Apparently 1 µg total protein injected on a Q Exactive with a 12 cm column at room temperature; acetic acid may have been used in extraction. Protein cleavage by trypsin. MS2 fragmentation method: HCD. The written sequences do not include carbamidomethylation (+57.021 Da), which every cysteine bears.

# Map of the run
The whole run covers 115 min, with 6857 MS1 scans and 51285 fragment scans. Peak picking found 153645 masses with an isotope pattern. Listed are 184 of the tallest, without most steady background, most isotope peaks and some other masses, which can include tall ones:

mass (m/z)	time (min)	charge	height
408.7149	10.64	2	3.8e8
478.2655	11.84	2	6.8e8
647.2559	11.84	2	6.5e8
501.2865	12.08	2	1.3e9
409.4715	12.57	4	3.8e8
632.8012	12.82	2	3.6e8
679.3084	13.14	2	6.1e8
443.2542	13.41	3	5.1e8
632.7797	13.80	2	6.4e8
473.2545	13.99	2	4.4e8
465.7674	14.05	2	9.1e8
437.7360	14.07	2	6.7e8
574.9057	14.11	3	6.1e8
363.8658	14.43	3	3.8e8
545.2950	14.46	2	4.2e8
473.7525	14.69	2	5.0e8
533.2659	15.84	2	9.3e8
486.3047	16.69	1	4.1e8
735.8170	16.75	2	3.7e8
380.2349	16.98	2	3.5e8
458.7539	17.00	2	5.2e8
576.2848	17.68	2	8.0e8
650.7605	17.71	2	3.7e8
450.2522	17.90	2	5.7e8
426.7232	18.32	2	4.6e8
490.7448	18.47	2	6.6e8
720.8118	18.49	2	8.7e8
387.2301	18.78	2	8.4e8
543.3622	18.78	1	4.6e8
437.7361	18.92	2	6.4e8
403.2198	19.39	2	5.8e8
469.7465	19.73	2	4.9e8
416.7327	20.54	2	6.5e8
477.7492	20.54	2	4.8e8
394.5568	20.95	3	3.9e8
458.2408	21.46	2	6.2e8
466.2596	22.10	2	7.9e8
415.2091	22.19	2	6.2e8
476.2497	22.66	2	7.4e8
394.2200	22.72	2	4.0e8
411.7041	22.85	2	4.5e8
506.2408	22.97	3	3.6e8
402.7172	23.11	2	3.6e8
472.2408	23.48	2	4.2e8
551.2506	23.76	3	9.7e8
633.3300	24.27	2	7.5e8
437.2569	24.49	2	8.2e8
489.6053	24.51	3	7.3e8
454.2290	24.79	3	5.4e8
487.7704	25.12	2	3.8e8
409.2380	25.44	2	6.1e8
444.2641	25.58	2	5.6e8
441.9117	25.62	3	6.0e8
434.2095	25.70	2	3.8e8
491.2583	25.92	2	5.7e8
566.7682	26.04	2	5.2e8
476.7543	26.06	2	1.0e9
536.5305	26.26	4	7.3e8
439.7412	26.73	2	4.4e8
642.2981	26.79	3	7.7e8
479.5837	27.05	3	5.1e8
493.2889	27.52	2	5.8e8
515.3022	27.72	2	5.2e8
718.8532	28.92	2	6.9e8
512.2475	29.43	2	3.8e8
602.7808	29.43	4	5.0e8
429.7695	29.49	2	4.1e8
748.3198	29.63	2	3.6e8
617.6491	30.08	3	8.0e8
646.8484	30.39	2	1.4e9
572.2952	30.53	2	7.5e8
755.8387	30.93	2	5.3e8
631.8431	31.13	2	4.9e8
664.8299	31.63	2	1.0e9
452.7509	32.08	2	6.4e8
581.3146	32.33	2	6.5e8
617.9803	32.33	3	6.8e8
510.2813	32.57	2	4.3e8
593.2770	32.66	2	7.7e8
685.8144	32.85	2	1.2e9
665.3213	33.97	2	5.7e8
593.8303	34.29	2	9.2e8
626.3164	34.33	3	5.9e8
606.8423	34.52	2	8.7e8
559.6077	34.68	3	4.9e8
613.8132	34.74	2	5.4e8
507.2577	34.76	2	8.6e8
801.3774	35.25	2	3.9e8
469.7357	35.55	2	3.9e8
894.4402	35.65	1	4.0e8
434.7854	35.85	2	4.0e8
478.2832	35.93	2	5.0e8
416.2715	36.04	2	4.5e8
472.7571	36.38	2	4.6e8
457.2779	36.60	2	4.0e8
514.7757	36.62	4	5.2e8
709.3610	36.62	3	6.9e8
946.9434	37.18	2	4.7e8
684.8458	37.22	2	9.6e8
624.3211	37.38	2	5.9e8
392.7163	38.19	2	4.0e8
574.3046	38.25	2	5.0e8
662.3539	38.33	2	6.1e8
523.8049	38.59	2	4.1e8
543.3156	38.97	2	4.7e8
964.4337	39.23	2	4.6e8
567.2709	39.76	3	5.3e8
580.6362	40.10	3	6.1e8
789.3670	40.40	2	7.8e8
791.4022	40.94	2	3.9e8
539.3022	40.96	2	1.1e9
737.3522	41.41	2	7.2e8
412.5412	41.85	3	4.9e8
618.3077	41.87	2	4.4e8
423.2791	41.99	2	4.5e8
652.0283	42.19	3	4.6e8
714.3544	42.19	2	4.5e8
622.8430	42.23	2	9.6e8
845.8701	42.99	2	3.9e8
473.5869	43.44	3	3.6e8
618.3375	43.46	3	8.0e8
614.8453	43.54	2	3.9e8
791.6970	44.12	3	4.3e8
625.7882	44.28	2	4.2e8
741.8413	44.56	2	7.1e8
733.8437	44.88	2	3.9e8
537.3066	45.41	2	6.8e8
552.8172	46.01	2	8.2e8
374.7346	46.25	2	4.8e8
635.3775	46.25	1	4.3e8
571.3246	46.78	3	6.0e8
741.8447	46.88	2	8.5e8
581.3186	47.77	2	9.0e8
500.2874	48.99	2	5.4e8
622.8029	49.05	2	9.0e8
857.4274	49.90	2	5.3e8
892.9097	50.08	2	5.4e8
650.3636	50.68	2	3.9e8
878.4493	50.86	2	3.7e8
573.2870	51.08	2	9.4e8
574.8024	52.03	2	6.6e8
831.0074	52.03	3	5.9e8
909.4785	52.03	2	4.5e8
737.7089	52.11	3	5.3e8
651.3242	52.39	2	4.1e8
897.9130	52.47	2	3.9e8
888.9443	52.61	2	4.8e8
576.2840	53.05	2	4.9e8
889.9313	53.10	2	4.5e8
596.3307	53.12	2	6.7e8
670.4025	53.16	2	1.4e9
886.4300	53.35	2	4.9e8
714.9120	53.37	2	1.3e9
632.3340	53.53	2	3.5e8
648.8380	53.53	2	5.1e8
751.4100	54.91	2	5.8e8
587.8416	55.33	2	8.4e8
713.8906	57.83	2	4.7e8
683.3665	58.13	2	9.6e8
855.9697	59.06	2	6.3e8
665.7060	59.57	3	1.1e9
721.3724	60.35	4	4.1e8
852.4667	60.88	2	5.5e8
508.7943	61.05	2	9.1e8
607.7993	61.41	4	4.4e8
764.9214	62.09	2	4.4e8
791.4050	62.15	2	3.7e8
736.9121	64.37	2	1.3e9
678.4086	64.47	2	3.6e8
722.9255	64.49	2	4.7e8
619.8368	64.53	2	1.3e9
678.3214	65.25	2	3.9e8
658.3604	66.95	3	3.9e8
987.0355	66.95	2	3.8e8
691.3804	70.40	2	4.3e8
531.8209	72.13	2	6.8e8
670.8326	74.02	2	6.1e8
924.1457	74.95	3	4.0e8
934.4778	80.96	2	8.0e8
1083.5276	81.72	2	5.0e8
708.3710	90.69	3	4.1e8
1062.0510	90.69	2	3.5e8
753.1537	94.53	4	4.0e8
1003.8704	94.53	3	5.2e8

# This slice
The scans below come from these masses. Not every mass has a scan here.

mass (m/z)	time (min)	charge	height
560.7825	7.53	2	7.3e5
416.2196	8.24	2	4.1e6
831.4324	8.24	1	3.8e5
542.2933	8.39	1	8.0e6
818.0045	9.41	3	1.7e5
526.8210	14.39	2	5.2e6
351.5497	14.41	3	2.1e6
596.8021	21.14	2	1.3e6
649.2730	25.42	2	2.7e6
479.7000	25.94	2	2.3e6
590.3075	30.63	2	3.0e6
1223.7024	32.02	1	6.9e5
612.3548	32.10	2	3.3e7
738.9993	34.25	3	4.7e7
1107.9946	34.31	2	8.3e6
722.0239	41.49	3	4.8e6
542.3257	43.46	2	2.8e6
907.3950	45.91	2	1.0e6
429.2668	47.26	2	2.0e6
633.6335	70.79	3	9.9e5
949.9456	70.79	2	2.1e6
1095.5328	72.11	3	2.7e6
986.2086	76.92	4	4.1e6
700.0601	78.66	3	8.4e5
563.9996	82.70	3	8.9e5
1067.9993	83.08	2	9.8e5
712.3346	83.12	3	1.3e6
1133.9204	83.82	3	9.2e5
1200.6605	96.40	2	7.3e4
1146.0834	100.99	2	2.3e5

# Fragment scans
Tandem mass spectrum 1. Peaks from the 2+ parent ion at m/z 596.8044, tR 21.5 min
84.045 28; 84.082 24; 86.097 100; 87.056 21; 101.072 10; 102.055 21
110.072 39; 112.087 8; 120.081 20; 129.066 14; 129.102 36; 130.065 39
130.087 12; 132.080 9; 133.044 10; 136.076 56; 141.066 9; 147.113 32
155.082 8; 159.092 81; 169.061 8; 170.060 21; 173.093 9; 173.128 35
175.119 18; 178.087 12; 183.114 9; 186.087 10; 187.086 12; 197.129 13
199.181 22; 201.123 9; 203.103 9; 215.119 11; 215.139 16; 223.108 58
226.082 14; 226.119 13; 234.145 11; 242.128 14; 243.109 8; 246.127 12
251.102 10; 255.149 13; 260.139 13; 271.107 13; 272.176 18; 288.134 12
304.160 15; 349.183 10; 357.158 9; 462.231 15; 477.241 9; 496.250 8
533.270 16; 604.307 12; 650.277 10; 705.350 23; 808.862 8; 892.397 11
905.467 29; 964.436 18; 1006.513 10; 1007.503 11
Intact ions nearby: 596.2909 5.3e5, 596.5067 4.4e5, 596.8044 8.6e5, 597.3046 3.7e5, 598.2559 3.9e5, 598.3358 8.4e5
Suggested sequence: WTSLTAANNSK
Confidence in the match: 99%
Fragment annotation: 147.113 -> y1+; 234.145 -> y2+; 462.231 -> y4+; 533.270 -> y5+; 604.307 -> y6+; 705.350 -> y7+; 905.467 -> y9+; 1006.513 -> y10+; 288.134 -> b2+; 129.102 -> y1-H2O+; 130.087 -> y1-NH3+; 357.158 -> b3-H2O+; 260.139 -> a2+; 84.082 -> imm. K-NH3; 86.097 -> imm. L/I; 87.056 -> imm. N; 159.092 -> imm. W

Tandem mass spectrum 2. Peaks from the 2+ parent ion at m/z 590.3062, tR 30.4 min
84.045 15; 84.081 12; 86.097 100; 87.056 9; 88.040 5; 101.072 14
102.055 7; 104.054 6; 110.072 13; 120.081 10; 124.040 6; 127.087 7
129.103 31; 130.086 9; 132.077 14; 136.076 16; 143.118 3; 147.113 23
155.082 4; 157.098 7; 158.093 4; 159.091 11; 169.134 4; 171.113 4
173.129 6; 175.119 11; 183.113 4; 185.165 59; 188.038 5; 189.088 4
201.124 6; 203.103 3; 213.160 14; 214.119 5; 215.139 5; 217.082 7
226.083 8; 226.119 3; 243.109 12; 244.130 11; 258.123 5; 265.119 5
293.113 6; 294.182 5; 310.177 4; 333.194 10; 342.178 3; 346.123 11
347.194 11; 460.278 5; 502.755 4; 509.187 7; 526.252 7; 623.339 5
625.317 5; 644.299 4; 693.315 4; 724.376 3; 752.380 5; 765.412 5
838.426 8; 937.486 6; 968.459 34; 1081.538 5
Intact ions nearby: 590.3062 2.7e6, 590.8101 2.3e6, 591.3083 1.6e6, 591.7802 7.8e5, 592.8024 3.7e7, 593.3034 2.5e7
Suggested sequence: NQVNVVSEYK
Confidence in the match: 99%
Fragment annotation: 147.113 -> y1+; 310.177 -> y2+; 526.252 -> y4+; 625.317 -> y5+; 838.426 -> y7+; 243.109 -> b2+; 342.178 -> b3+; 129.103 -> y1-H2O+; 130.086 -> y1-NH3+; 226.083 -> b2-NH3+; 87.056 -> a1+; 84.045 -> imm. E-H2O; 84.081 -> imm. K-NH3; 101.072 -> imm. Q; 102.055 -> imm. E; 136.076 -> imm. Y

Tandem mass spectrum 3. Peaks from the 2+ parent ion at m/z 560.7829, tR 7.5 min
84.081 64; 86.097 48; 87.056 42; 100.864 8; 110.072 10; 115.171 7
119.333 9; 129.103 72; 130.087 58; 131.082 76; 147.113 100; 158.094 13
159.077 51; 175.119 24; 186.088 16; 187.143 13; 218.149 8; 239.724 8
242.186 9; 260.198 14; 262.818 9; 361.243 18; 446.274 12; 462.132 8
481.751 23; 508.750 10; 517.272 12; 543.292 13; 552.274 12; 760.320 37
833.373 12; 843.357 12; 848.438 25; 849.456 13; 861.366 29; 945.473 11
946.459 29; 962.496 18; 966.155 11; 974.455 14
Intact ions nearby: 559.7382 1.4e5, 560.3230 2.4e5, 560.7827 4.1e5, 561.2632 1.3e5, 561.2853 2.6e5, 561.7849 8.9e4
Suggested sequence: SANTDRDTLK
Confidence in the match: 98%
Fragment annotation: 147.113 -> y1+; 260.198 -> y2+; 361.243 -> y3+; 848.438 -> y7+; 962.496 -> y8+; 481.751 -> y8++; 517.272 -> y9++; 159.077 -> b2+; 760.320 -> b7+; 861.366 -> b8+; 974.455 -> b9+; 129.103 -> y1-H2O+; 130.087 -> y1-NH3+; 242.186 -> y2-H2O+; 945.473 -> y8-NH3+; 508.750 -> y9-NH3++; 843.357 -> b8-H2O+; 131.082 -> a2+; 833.373 -> a8+; 946.459 -> a9+; 552.274 -> precursor-NH3++; 158.094 -> int. AN-CO; 186.088 -> int. AN; 84.081 -> imm. K-NH3; 86.097 -> imm. L/I; 87.056 -> imm. N

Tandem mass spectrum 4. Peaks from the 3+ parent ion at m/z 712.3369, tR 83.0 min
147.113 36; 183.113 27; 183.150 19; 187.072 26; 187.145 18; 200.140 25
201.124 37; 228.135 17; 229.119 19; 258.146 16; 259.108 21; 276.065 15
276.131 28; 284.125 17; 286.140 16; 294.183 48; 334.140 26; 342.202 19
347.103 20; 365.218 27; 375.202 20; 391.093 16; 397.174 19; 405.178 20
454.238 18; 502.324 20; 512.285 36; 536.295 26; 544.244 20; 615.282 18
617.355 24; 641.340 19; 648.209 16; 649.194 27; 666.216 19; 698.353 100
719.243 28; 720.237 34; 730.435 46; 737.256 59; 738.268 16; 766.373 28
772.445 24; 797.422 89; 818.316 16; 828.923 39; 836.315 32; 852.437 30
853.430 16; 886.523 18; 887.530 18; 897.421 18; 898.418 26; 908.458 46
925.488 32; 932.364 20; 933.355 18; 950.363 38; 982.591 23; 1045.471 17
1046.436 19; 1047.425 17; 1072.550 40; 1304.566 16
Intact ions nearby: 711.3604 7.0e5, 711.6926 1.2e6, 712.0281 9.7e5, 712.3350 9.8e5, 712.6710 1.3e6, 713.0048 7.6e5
Suggested sequence: QFDCDAVNLFQVGEFAFK
Confidence in the match: 99%
Fragment annotation: 147.113 -> y1+; 294.183 -> y2+; 365.218 -> y3+; 183.113 -> y3++; 512.285 -> y4+; 641.340 -> y5+; 698.353 -> y6+; 797.422 -> y7+; 925.488 -> y8+; 1072.550 -> y9+; 276.131 -> b2+; 666.216 -> b5+; 737.256 -> b6+; 836.315 -> b7+; 950.363 -> b8+; 908.458 -> y8-NH3+; 454.238 -> y8-H2O++; 259.108 -> b2-NH3+; 648.209 -> b5-H2O+; 649.194 -> b5-NH3+; 719.243 -> b6-H2O+; 720.237 -> b6-NH3+; 818.316 -> b7-H2O+; 932.364 -> b8-H2O+; 933.355 -> b8-NH3+; 1046.436 -> b9-NH3+; 187.072 -> int. DA; 200.140 -> int. NL-CO; 228.135 -> int. NL; 276.065 -> int. DC; 334.140 -> int. GEF; 347.103 -> int. CDA; 375.202 -> int. NLF; 391.093 -> int. DCD; 405.178 -> int. GEFA
Looks chimeric with: DLGIHTEMFSDGVLDLIEK (3+, m/z 711.36): 229.119 -> b2+; 286.140 -> b3+; 502.324 -> y4+; 617.355 -> y5+; 730.435 -> y6+; 766.373 -> b7+; 886.523 -> y8+; 897.421 -> b8+

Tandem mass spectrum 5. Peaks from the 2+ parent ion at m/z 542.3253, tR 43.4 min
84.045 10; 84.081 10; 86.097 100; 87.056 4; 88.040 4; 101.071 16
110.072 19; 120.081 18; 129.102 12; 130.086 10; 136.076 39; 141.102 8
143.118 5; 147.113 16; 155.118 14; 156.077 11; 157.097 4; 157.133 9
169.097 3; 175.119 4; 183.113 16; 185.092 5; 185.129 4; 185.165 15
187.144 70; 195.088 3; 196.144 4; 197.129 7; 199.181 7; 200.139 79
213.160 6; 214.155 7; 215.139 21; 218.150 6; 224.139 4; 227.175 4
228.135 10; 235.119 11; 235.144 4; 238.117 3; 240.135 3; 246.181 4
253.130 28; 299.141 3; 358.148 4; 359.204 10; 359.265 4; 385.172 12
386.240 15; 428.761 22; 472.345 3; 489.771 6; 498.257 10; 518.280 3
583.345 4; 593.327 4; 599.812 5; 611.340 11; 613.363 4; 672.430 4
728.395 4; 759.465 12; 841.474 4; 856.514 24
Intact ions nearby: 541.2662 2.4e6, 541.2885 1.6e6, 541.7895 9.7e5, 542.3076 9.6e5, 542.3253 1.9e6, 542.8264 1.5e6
Suggested sequence: NLPSAELLVK
Confidence in the match: 99%
Fragment annotation: 147.113 -> y1+; 246.181 -> y2+; 359.265 -> y3+; 472.345 -> y4+; 672.430 -> y6+; 759.465 -> y7+; 856.514 -> y8+; 428.761 -> y8++; 228.135 -> b2+; 129.102 -> y1-H2O+; 130.086 -> y1-NH3+; 87.056 -> a1+; 200.139 -> a2+; 385.172 -> int. PSAE; 498.257 -> int. PSAEL; 611.340 -> int. PSAELL; 84.045 -> imm. E-H2O; 84.081 -> imm. K-NH3; 86.097 -> imm. L/I

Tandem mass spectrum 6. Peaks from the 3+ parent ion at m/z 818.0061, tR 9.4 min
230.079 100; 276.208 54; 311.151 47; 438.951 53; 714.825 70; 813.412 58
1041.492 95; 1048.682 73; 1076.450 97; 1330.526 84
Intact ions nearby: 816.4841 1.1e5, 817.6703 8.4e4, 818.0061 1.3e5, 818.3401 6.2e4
Suggested sequence: GGDAYNEDSDEEQHGGHHGQGVR isolated at M+1
Confidence in the match: 50%
Close rivals: GGDAYNEDSDEEQ[+0.9840]HGGHHGQGVR 5%; other 45%
Fragment annotation (best match): 1041.492 -> y10+; 230.079 -> b3+

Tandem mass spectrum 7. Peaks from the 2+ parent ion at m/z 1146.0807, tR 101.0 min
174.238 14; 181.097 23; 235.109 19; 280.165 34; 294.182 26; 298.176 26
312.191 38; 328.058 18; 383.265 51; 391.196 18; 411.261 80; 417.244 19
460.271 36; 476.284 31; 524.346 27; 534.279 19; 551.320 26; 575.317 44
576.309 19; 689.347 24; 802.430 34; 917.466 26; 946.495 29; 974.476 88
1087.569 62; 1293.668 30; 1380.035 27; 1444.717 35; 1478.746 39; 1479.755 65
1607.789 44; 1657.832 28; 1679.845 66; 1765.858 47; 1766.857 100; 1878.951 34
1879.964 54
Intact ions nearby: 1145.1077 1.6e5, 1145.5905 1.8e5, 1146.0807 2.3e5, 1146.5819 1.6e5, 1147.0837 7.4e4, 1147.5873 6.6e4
Suggested sequence: FSVGIENVEDIIGDLNDALEK isolated at M+1
Confidence in the match: 99%
Fragment annotation: 460.271 -> y4+; 689.347 -> y6+; 802.430 -> y7+; 917.466 -> y8+; 974.476 -> y9+; 1087.569 -> y10+; 1444.717 -> y13+; 1657.832 -> y15+; 235.109 -> b2+; 391.196 -> b4+

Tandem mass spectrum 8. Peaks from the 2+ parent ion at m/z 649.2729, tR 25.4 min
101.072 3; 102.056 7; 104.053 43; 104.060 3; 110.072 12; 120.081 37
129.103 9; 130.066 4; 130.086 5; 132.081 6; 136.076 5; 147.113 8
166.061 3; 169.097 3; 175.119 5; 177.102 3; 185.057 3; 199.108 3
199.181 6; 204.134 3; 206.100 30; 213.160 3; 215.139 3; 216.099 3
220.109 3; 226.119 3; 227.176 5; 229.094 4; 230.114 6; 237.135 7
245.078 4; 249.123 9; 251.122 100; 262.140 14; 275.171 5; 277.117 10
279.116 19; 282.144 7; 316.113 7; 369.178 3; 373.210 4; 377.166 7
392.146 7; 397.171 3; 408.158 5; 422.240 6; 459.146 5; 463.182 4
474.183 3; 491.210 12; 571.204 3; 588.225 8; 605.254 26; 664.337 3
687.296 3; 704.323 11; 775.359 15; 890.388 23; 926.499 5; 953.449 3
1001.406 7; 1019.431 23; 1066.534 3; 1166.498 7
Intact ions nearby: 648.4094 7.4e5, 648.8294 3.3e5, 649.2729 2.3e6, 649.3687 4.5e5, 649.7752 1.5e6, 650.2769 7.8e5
Suggested sequence: MFEDAVNNDDK
Confidence in the match: 99%
Fragment annotation: 147.113 -> y1+; 262.140 -> y2+; 377.166 -> y3+; 491.210 -> y4+; 605.254 -> y5+; 704.323 -> y6+; 775.359 -> y7+; 890.388 -> y8+; 1019.431 -> y9+; 1166.498 -> y10+; 279.116 -> b2+; 408.158 -> b3+; 129.103 -> y1-H2O+; 130.086 -> y1-NH3+; 474.183 -> y4-NH3+; 588.225 -> y5-NH3+; 687.296 -> y6-NH3+; 251.122 -> a2+; 229.094 -> int. NN; 245.078 -> int. ED; 249.123 -> int. FE-CO; 277.117 -> int. FE; 316.113 -> int. EDA; 392.146 -> int. FED; 459.146 -> int. NNDD; 463.182 -> int. FEDA; 102.056 -> imm. E; 104.053 -> imm. M; 120.081 -> imm. F

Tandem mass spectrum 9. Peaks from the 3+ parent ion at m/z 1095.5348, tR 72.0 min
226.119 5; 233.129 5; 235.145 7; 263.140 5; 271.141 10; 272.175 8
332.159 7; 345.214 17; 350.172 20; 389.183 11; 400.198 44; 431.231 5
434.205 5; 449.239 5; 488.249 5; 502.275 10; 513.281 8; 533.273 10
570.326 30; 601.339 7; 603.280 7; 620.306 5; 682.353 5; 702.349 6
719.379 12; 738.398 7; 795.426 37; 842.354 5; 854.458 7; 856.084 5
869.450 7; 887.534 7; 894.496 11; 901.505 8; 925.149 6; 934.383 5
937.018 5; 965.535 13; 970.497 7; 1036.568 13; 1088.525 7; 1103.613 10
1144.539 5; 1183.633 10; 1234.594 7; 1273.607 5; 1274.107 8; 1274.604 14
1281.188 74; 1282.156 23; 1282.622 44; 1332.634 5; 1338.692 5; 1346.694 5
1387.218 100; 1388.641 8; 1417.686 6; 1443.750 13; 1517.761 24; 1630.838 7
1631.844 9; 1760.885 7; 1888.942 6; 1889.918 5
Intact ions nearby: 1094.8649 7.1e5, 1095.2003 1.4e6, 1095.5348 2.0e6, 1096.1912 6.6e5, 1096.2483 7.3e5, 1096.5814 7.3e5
Suggested sequence: AASVNGTVLPENWWEQLDDSTTGGGGAPGAPTK isolated at M+1
Confidence in the match: 55%
Close rivals: other 45%
Fragment annotation: 345.214 -> y3+; 570.326 -> y6+; 869.450 -> y11+; 970.497 -> y12+; 1273.607 -> y15+; 1388.641 -> y16+; 682.353 -> b8-H2O+; 1274.604 -> y15+ isotope

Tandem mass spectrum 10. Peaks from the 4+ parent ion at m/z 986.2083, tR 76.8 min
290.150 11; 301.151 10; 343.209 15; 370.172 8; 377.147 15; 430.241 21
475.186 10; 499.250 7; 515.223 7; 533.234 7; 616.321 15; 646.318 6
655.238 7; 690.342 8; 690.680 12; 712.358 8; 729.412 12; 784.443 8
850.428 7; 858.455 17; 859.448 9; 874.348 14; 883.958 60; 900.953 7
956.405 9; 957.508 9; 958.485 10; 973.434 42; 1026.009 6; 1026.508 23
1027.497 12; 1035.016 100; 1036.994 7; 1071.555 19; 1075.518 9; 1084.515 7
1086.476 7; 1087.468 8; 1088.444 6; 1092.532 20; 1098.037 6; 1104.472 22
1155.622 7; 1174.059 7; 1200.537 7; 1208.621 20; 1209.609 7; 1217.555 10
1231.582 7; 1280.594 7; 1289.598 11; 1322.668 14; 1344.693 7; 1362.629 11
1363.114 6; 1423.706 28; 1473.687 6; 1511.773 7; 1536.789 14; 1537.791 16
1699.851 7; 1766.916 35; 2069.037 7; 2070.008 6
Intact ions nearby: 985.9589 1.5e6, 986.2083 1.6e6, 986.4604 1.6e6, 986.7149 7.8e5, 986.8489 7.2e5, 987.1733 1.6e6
Suggested sequence: MLDDPTSNVMIFDNYDPGNTYITNHNVELWSPAR isolated at M+2
Confidence in the match: 55%
Close rivals: MLDDPTSNVMIFDN[+0.9840]YDPGNTYITNHNVELWSPAR isolated at M+1 45%
Fragment annotation (best match): 343.209 -> y3+; 430.241 -> y4+; 616.321 -> y5+; 729.412 -> y6+; 858.455 -> y7+; 957.508 -> y8+; 1071.555 -> y9+; 1208.621 -> y10+; 1322.668 -> y11+; 1423.706 -> y12+; 712.358 -> y12++; 1536.789 -> y13+; 1699.851 -> y14+; 850.428 -> y14++; 900.953 -> y15++; 2069.037 -> y18+; 1035.016 -> y18++; 690.342 -> y18+++; 1092.532 -> y19++; 1174.059 -> y20++; 475.186 -> b4+; 874.348 -> b8+; 973.434 -> b9+; 1104.472 -> b10+; 1217.555 -> b11+; 1026.009 -> y18-H2O++; 1026.508 -> y18-NH3++; 956.405 -> b9-NH3+; 1086.476 -> b10-H2O+; 1200.537 -> b11-NH3+; 301.151 -> int. SNV; 370.172 -> int. PGNT; 377.147 -> int. FDN; 499.250 -> int. PTSNV; 533.234 -> int. PGNTY; 646.318 -> int. PGNTYI; 690.680 -> y18+++ isotope; 1537.791 -> y13+ isotope

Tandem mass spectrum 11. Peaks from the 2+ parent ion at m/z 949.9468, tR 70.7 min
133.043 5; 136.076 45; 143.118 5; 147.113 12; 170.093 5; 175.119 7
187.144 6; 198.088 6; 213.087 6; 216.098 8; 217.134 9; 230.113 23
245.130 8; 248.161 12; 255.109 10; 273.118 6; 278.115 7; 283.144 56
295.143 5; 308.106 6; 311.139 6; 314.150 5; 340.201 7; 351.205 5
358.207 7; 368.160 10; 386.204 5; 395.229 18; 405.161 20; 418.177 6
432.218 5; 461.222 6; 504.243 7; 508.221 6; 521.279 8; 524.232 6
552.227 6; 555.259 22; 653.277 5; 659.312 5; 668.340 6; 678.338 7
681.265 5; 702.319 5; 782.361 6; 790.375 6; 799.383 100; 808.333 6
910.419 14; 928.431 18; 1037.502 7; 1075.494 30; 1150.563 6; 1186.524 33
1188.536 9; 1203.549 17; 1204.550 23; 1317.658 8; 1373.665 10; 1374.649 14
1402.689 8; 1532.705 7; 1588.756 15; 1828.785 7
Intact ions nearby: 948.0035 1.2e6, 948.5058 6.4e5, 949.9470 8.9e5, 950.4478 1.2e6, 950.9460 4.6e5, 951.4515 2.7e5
Suggested sequence: FYGGTGIQFEPFCFTK
Confidence in the match: 99%
Fragment annotation: 147.113 -> y1+; 248.161 -> y2+; 395.229 -> y3+; 555.259 -> y4+; 702.319 -> y5+; 799.383 -> y6+; 928.431 -> y7+; 1075.494 -> y8+; 1203.549 -> y9+; 1373.665 -> y11+; 1588.756 -> y14+; 311.139 -> b2+; 368.160 -> b3+; 782.361 -> y6-NH3+; 910.419 -> y7-H2O+; 1186.524 -> y9-NH3+; 508.221 -> b5-H2O+; 678.338 -> b7-H2O+; 283.144 -> a2+; 198.088 -> int. GGT-H2O; 216.098 -> int. GGT; 217.134 -> int. PF-CO; 245.130 -> int. PF; 273.118 -> int. GGTG; 278.115 -> int. YGG; 308.106 -> int. FC; 405.161 -> int. PFC; 552.227 -> int. PFCF; 653.277 -> int. PFCFT; 133.043 -> imm. C(cam); 136.076 -> imm. Y; 1204.550 -> y9+ isotope

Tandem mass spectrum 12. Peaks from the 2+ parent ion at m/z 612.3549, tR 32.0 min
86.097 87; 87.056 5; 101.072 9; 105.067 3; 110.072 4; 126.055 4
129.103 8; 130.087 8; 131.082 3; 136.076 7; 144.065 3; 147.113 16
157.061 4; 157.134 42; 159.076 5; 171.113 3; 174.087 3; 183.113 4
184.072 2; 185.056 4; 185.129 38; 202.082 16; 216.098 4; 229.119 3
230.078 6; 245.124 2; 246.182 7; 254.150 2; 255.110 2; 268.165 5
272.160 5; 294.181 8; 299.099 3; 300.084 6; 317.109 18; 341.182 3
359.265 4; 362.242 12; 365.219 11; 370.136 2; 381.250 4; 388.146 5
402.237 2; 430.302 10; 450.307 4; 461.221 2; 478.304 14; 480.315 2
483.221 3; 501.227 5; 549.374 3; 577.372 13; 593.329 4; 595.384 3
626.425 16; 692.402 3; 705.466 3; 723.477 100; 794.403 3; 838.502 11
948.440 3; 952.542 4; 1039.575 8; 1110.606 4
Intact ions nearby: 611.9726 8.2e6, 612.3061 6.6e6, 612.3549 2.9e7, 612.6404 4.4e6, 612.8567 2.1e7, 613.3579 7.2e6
Suggested sequence: LASNDPPVALVK
Confidence in the match: 99%
Fragment annotation: 147.113 -> y1+; 246.182 -> y2+; 359.265 -> y3+; 430.302 -> y4+; 626.425 -> y6+; 723.477 -> y7+; 362.242 -> y7++; 838.502 -> y8+; 952.542 -> y9+; 1039.575 -> y10+; 1110.606 -> y11+; 185.129 -> b2+; 272.160 -> b3+; 501.227 -> b5+; 794.403 -> b8+; 129.103 -> y1-H2O+; 130.087 -> y1-NH3+; 254.150 -> b3-H2O+; 483.221 -> b5-H2O+; 157.134 -> a2+; 131.082 -> int. AS-CO; 159.076 -> int. AS; 171.113 -> int. VA; 174.087 -> int. SN-CO; 184.072 -> int. SN-H2O; 202.082 -> int. SN; 230.078 -> int. ND; 268.165 -> int. PVA; 294.181 -> int. PPV; 299.099 -> int. SND-H2O; 317.109 -> int. SND; 365.219 -> int. PPVA; 381.250 -> int. PVAL; 388.146 -> int. ASND; 478.304 -> int. PPVAL; 480.315 -> int. PVALV; 577.372 -> int. PPVALV; 86.097 -> imm. L/I; 87.056 -> imm. N

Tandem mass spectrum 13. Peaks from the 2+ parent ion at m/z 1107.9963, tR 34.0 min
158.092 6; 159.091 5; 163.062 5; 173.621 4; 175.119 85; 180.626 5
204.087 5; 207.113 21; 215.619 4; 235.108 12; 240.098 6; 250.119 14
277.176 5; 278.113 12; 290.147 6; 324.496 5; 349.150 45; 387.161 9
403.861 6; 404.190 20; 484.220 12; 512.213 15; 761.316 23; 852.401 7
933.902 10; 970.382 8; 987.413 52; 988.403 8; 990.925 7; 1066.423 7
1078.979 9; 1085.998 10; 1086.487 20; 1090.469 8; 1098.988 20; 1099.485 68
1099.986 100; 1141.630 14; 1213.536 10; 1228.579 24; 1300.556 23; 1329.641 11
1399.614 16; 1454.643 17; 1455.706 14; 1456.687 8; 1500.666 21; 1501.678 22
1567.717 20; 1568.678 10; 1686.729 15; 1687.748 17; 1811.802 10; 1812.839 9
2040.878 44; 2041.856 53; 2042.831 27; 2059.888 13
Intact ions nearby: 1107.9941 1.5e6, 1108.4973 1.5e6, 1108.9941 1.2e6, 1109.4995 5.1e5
Suggested sequence: AYNYWTVSSRPENNENDR
Confidence in the match: 90%
Fragment annotation: 175.119 -> y1+; 290.147 -> y2+; 404.190 -> y3+; 761.316 -> y6+; 987.413 -> y8+; 852.401 -> y14++; 235.108 -> b2+; 349.150 -> b3+; 512.213 -> b4+; 1228.579 -> b10+; 1811.802 -> b15+; 2040.878 -> b17+; 158.092 -> y1-NH3+; 387.161 -> y3-NH3+; 970.382 -> y8-NH3+; 1213.536 -> y10-NH3+; 1300.556 -> y11-NH3+; 1399.614 -> y12-NH3+; 1500.666 -> y13-NH3+; 1686.729 -> y14-NH3+; 207.113 -> a2+; 484.220 -> a4+; 1098.988 -> precursor-H2O++; 1099.485 -> precursor-NH3++; 250.119 -> int. YN-CO; 278.113 -> int. YN; 159.091 -> imm. W; 1099.986 -> precursor-NH3++ isotope; 1501.678 -> y13-NH3+ isotope

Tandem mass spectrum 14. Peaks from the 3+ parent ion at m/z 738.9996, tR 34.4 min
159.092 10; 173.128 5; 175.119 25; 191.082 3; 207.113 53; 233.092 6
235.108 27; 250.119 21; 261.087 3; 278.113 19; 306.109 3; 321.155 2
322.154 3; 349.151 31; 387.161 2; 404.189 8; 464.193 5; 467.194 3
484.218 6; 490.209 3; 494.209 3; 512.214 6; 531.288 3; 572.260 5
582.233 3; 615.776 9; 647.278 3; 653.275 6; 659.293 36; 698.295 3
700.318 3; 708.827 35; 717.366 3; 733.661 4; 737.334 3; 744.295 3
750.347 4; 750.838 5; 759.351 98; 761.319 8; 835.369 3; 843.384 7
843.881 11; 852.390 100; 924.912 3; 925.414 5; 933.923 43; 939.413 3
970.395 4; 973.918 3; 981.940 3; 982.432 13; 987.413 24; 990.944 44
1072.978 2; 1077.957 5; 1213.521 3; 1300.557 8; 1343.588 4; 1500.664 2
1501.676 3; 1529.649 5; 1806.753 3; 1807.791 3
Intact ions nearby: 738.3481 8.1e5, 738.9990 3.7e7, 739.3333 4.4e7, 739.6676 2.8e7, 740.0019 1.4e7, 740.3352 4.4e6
Same neutral mass as scan 13, at another charge and at about the same time. Recurring here: that scan's b2+, b3+, b4+, y1+, y3+, y6+, y8+ and y14++.
Suggested sequence: AYNYWTVSSRPENNENDR
Confidence in the match: 99%
Fragment annotation: 175.119 -> y1+; 404.189 -> y3+; 647.278 -> y5+; 761.319 -> y6+; 987.413 -> y8+; 494.209 -> y8++; 572.260 -> y9++; 615.776 -> y10++; 659.293 -> y11++; 708.827 -> y12++; 759.351 -> y13++; 852.390 -> y14++; 933.923 -> y15++; 990.944 -> y16++; 235.108 -> b2+; 349.151 -> b3+; 512.214 -> b4+; 698.295 -> b5+; 387.161 -> y3-NH3+; 744.295 -> y6-NH3+; 970.395 -> y8-NH3+; 1213.521 -> y10-NH3+; 1300.557 -> y11-NH3+; 700.318 -> y12-NH3++; 1500.664 -> y13-NH3+; 750.347 -> y13-H2O++; 750.838 -> y13-NH3++; 843.384 -> y14-H2O++; 843.881 -> y14-NH3++; 924.912 -> y15-H2O++; 925.414 -> y15-NH3++; 981.940 -> y16-H2O++; 982.432 -> y16-NH3++; 207.113 -> a2+; 321.155 -> a3+; 484.218 -> a4+; 250.119 -> int. YN-CO; 278.113 -> int. YN; 464.193 -> int. NYW; 159.092 -> imm. W; 1501.676 -> y13-NH3+ isotope

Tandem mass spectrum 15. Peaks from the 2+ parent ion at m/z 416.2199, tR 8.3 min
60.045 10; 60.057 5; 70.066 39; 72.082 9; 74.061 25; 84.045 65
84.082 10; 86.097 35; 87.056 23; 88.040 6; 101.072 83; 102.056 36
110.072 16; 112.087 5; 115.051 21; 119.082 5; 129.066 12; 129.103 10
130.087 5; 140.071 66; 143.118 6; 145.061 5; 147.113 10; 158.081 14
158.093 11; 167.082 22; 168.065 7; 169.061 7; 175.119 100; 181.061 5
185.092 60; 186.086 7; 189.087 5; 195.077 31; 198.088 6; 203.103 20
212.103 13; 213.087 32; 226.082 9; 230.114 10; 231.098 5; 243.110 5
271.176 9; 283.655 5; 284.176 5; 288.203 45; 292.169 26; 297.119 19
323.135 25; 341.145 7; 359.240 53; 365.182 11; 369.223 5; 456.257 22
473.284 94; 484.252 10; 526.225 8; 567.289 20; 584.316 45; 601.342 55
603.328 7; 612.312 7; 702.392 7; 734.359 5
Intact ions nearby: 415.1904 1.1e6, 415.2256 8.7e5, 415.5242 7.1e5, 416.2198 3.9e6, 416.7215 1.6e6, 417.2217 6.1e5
Suggested sequence: ETQNALR
Confidence in the match: 99%
Fragment annotation: 175.119 -> y1+; 288.203 -> y2+; 359.240 -> y3+; 473.284 -> y4+; 601.342 -> y5+; 702.392 -> y6+; 231.098 -> b2+; 158.093 -> y1-NH3+; 271.176 -> y2-NH3+; 456.257 -> y4-NH3+; 584.316 -> y5-NH3+; 213.087 -> b2-H2O+; 341.145 -> b3-H2O+; 526.225 -> b5-H2O+; 102.056 -> a1+; 203.103 -> a2+; 186.086 -> int. NA; 212.103 -> int. TQ-H2O; 230.114 -> int. TQ; 243.110 -> int. QN; 74.061 -> imm. T; 84.045 -> imm. E-H2O; 86.097 -> imm. L/I; 87.056 -> imm. N; 101.072 -> imm. Q; 112.087 -> imm. R-NH3

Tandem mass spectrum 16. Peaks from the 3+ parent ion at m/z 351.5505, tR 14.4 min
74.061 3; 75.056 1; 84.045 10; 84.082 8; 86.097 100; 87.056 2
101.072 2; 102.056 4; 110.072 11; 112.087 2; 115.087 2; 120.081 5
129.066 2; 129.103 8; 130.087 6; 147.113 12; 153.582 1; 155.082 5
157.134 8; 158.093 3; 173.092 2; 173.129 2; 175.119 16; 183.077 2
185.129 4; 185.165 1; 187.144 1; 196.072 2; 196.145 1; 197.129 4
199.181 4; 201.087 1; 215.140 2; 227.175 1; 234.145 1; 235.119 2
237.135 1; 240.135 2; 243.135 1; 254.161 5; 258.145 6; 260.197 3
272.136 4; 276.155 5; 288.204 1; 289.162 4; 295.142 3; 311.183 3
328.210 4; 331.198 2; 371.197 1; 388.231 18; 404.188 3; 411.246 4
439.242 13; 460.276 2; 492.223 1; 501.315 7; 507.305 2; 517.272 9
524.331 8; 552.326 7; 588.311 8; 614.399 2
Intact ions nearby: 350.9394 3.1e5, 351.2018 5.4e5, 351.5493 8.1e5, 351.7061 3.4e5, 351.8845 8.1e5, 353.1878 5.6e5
Suggested sequence: RPGQLIVNR
Confidence in the match: 99%
Fragment annotation: 175.119 -> y1+; 289.162 -> y2+; 388.231 -> y3+; 501.315 -> y4+; 614.399 -> y5+; 254.161 -> b2+; 311.183 -> b3+; 439.242 -> b4+; 552.326 -> b5+; 158.093 -> y1-NH3+; 272.136 -> y2-NH3+; 237.135 -> b2-NH3+; 411.246 -> a4+; 524.331 -> a5+; 155.082 -> int. PG; 199.181 -> int. LI-CO; 227.175 -> int. LI; 84.045 -> imm. Q-NH3; 86.097 -> imm. L/I; 87.056 -> imm. N; 101.072 -> imm. Q; 112.087 -> imm. R-NH3

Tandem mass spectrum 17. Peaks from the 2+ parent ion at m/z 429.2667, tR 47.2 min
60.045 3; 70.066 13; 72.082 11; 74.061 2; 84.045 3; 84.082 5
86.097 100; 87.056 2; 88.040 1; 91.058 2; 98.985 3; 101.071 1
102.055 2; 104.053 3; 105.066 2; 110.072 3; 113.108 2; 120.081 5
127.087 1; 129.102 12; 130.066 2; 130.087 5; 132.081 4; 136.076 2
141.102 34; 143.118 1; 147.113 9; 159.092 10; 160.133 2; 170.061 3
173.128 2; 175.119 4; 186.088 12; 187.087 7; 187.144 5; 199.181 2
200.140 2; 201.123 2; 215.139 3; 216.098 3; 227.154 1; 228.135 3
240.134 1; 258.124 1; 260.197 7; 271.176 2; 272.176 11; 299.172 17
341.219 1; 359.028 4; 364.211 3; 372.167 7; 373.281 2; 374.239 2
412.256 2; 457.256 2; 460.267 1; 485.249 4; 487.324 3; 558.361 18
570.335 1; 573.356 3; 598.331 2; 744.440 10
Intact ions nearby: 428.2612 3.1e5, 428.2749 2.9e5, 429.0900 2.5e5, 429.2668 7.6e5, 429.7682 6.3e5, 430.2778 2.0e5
Suggested sequence: LWANLIK
Confidence in the match: 99%
Fragment annotation: 147.113 -> y1+; 260.197 -> y2+; 373.281 -> y3+; 487.324 -> y4+; 558.361 -> y5+; 744.440 -> y6+; 485.249 -> b4+; 598.331 -> b5+; 129.102 -> y1-H2O+; 130.087 -> y1-NH3+; 364.211 -> y6-NH3++; 272.176 -> a2+; 457.256 -> a4+; 186.088 -> int. AN; 200.140 -> int. NL-CO; 228.135 -> int. NL; 258.124 -> int. WA; 299.172 -> int. ANL; 341.219 -> int. NLI; 372.167 -> int. WAN; 412.256 -> int. ANLI; 84.082 -> imm. K-NH3; 86.097 -> imm. L/I; 87.056 -> imm. N; 159.092 -> imm. W

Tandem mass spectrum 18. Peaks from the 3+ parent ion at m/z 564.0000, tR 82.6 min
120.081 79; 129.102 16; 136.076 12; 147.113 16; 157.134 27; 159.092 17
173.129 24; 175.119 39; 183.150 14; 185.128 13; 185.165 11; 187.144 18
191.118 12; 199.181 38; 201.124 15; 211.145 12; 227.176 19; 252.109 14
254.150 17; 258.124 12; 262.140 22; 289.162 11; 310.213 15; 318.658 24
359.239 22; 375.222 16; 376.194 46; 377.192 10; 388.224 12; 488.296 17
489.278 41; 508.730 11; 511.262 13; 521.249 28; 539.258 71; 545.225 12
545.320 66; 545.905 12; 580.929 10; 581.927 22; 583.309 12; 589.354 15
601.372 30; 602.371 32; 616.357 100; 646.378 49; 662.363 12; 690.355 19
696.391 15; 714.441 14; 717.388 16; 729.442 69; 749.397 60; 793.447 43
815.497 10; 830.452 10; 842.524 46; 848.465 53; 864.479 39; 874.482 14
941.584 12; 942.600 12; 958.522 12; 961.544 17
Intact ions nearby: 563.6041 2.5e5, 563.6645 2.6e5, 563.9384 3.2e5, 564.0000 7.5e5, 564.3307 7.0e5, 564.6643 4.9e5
Suggested sequence: HNTSVPLVLLAWALR
Confidence in the match: 99%
Fragment annotation: 175.119 -> y1+; 359.239 -> y3+; 545.320 -> y4+; 616.357 -> y5+; 729.442 -> y6+; 842.524 -> y7+; 941.584 -> y8+; 252.109 -> b2+; 539.258 -> b5+; 318.658 -> b6++; 749.397 -> b7+; 848.465 -> b8+; 961.544 -> b9+; 521.249 -> b5-H2O+; 830.452 -> b8-H2O+; 511.262 -> a5+; 310.213 -> int. VPL; 159.092 -> imm. W

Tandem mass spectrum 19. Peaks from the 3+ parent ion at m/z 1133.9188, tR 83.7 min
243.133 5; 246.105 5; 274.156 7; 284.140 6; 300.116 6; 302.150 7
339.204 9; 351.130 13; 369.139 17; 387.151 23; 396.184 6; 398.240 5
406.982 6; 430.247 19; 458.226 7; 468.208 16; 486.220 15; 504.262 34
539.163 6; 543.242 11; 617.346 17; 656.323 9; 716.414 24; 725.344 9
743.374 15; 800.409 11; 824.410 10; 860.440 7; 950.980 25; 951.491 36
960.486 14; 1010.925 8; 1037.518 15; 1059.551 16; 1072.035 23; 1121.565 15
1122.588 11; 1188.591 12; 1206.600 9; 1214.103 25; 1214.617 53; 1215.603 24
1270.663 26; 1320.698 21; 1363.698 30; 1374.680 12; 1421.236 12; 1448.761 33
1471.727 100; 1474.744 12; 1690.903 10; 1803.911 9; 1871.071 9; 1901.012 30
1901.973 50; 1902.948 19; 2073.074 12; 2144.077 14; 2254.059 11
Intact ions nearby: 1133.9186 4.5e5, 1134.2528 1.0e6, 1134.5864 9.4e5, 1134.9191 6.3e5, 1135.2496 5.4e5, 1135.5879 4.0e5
Suggested sequence: ESTSVGLSVLGQVAGNPGFKPWEVEDVLPTMR
Confidence in the match: 99%
Fragment annotation: 504.262 -> y4+; 617.346 -> y5+; 716.414 -> y6+; 960.486 -> y8+; 1059.551 -> y9+; 1188.591 -> y10+; 1374.680 -> y11+; 1471.727 -> y12+; 800.409 -> y13++; 1803.911 -> y15+; 950.980 -> y16++; 1072.035 -> y19++; 1121.565 -> y20++; 1214.103 -> y22++; 1270.663 -> y23++; 1363.698 -> y25++; 860.440 -> b9+; 1448.761 -> b28++; 300.116 -> b3-H2O+; 387.151 -> b4-H2O+; 486.220 -> b5-H2O+; 543.242 -> b6-H2O+; 656.323 -> b7-H2O+; 284.140 -> int. PW; 302.150 -> int. PGF; 398.240 -> int. VLGQ; 430.247 -> int. PGFK

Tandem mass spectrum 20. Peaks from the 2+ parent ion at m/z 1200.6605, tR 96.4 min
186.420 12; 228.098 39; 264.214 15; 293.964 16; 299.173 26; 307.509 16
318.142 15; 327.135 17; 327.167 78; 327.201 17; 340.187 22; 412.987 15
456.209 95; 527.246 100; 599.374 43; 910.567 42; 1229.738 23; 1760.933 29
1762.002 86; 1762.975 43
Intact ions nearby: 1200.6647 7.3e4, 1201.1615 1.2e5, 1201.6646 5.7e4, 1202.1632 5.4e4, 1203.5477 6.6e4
Suggested sequence: [+42.0106]-ANVEAIPGYLTATFPTLPIEIK
Confidence in the match: 90%
Fragment annotation: 599.374 -> y5+; 910.567 -> y8+; 228.098 -> b2+; 327.167 -> b3+; 456.209 -> b4+; 527.246 -> b5+; 299.173 -> a3+; 318.142 -> int. PGY; 340.187 -> int. PIE

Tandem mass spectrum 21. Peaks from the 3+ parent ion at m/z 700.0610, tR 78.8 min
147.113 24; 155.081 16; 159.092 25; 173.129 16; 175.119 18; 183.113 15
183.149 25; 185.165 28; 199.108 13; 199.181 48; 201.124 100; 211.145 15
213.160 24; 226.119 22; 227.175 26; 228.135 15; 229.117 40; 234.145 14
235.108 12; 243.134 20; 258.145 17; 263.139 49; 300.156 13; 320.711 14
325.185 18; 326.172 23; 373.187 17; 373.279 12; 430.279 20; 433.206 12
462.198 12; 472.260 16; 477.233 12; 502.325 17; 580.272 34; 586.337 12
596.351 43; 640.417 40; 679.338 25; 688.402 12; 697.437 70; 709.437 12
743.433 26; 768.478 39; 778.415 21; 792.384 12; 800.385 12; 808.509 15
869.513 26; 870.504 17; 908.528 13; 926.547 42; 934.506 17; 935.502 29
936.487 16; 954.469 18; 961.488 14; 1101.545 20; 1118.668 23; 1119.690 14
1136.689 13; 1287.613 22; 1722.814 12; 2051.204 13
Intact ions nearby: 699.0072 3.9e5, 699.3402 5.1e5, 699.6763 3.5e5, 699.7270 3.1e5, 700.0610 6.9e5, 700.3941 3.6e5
Suggested sequence: LIFSLEEEPLGTAGPLALAR isolated at M+1
Confidence in the match: 90%
Fragment annotation: 175.119 -> y1+; 430.279 -> y4+; 640.417 -> y6+; 320.711 -> y6++; 697.437 -> y7+; 768.478 -> y8+; 869.513 -> y9+; 926.547 -> y10+; 1136.689 -> y12+; 227.175 -> b2+; 961.488 -> b8+; 908.528 -> y10-H2O+; 1118.668 -> y12-H2O+; 199.181 -> a2+; 226.119 -> int. AGP; 477.233 -> int. FSLE

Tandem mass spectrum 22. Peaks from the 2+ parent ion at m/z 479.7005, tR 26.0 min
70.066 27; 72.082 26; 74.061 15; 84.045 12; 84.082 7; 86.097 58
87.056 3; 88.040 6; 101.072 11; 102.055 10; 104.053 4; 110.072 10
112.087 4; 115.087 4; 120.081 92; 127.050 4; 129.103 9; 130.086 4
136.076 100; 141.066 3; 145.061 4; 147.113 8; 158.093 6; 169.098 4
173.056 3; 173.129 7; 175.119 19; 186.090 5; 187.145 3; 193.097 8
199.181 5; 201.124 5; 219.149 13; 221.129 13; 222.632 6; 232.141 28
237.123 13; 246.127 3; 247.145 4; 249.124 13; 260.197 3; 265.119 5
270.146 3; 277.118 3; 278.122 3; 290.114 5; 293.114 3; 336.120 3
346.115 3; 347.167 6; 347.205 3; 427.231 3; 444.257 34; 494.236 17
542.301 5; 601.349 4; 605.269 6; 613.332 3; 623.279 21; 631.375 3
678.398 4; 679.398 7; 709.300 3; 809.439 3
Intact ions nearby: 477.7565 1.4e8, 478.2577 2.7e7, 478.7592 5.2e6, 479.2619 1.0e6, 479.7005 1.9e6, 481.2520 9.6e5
Suggested sequence: DGYEFDGR
Confidence in the match: 99%
Fragment annotation: 175.119 -> y1+; 232.141 -> y2+; 347.167 -> y3+; 494.236 -> y4+; 623.279 -> y5+; 173.056 -> b2+; 336.120 -> b3+; 158.093 -> y1-NH3+; 605.269 -> y5-H2O+; 88.040 -> a1+; 145.061 -> a2+; 249.124 -> int. EF-CO; 265.119 -> int. YE-CO; 277.118 -> int. EF; 293.114 -> int. YE; 84.045 -> imm. E-H2O; 102.055 -> imm. E; 112.087 -> imm. R-NH3; 120.081 -> imm. F; 136.076 -> imm. Y

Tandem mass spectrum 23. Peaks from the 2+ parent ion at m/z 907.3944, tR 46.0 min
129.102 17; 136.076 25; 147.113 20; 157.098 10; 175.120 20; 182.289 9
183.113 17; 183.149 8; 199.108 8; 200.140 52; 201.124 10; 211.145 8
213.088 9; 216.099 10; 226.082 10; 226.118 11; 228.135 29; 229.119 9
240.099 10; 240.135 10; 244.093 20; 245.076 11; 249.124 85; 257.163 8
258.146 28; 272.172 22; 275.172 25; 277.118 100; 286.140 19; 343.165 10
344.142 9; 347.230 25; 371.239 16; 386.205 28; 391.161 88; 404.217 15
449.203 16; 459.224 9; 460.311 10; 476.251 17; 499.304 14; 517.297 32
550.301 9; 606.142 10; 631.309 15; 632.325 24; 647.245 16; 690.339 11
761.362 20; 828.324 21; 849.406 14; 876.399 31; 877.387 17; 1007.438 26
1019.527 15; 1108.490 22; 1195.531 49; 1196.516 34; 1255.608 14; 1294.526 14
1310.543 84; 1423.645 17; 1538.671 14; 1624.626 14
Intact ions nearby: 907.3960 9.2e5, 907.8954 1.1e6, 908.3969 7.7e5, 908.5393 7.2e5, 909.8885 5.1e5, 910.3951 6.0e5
Suggested sequence: FENIDSTMDEDLEQK
Confidence in the match: 99%
Fragment annotation: 147.113 -> y1+; 275.172 -> y2+; 404.217 -> y3+; 517.297 -> y4+; 632.325 -> y5+; 761.362 -> y6+; 876.399 -> y7+; 1007.438 -> y8+; 1108.490 -> y9+; 1195.531 -> y10+; 1310.543 -> y11+; 1423.645 -> y12+; 277.118 -> b2+; 391.161 -> b3+; 129.102 -> y1-H2O+; 257.163 -> y2-H2O+; 258.146 -> y2-NH3+; 386.205 -> y3-H2O+; 249.124 -> a2+; 200.140 -> int. NI-CO; 201.124 -> int. ID-CO; 216.099 -> int. EN-CO; 226.082 -> int. EN-H2O; 228.135 -> int. NI; 229.119 -> int. ID; 244.093 -> int. EN; 245.076 -> int. DE

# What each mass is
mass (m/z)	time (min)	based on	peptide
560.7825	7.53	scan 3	SANTDRDTLK
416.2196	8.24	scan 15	ETQNALR
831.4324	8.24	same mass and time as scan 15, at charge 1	ETQNALR
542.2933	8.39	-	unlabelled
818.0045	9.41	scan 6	GGDAYNEDSDEEQHGGHHGQGVR isolated at M+1 (only a guess)
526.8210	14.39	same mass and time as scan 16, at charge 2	RPGQLIVNR
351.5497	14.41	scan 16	RPGQLIVNR
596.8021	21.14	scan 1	WTSLTAANNSK
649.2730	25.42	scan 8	MFEDAVNNDDK
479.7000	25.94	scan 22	DGYEFDGR
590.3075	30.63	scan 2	NQVNVVSEYK
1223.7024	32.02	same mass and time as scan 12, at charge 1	LASNDPPVALVK
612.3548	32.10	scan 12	LASNDPPVALVK
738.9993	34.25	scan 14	AYNYWTVSSRPENNENDR
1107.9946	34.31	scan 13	AYNYWTVSSRPENNENDR
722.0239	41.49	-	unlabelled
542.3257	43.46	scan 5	NLPSAELLVK
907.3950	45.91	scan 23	FENIDSTMDEDLEQK
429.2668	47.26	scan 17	LWANLIK
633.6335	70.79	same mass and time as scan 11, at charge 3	FYGGTGIQFEPFCFTK
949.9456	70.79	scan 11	FYGGTGIQFEPFCFTK
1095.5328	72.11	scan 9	AASVNGTVLPENWWEQLDDSTTGGGGAPGAPTK isolated at M+1 (uncertain)
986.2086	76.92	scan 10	MLDDPTSNVMIFDNYDPGNTYITNHNVELWSPAR isolated at M+2 (uncertain)
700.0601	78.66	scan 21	LIFSLEEEPLGTAGPLALAR isolated at M+1
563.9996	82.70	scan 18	HNTSVPLVLLAWALR
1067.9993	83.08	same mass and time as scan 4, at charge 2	QFDCDAVNLFQVGEFAFK
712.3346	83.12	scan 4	QFDCDAVNLFQVGEFAFK
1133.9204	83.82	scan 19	ESTSVGLSVLGQVAGNPGFKPWEVEDVLPTMR
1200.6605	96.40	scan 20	[+42.0106]-ANVEAIPGYLTATFPTLPIEIK
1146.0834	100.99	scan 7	FSVGIENVEDIIGDLNDALEK isolated at M+1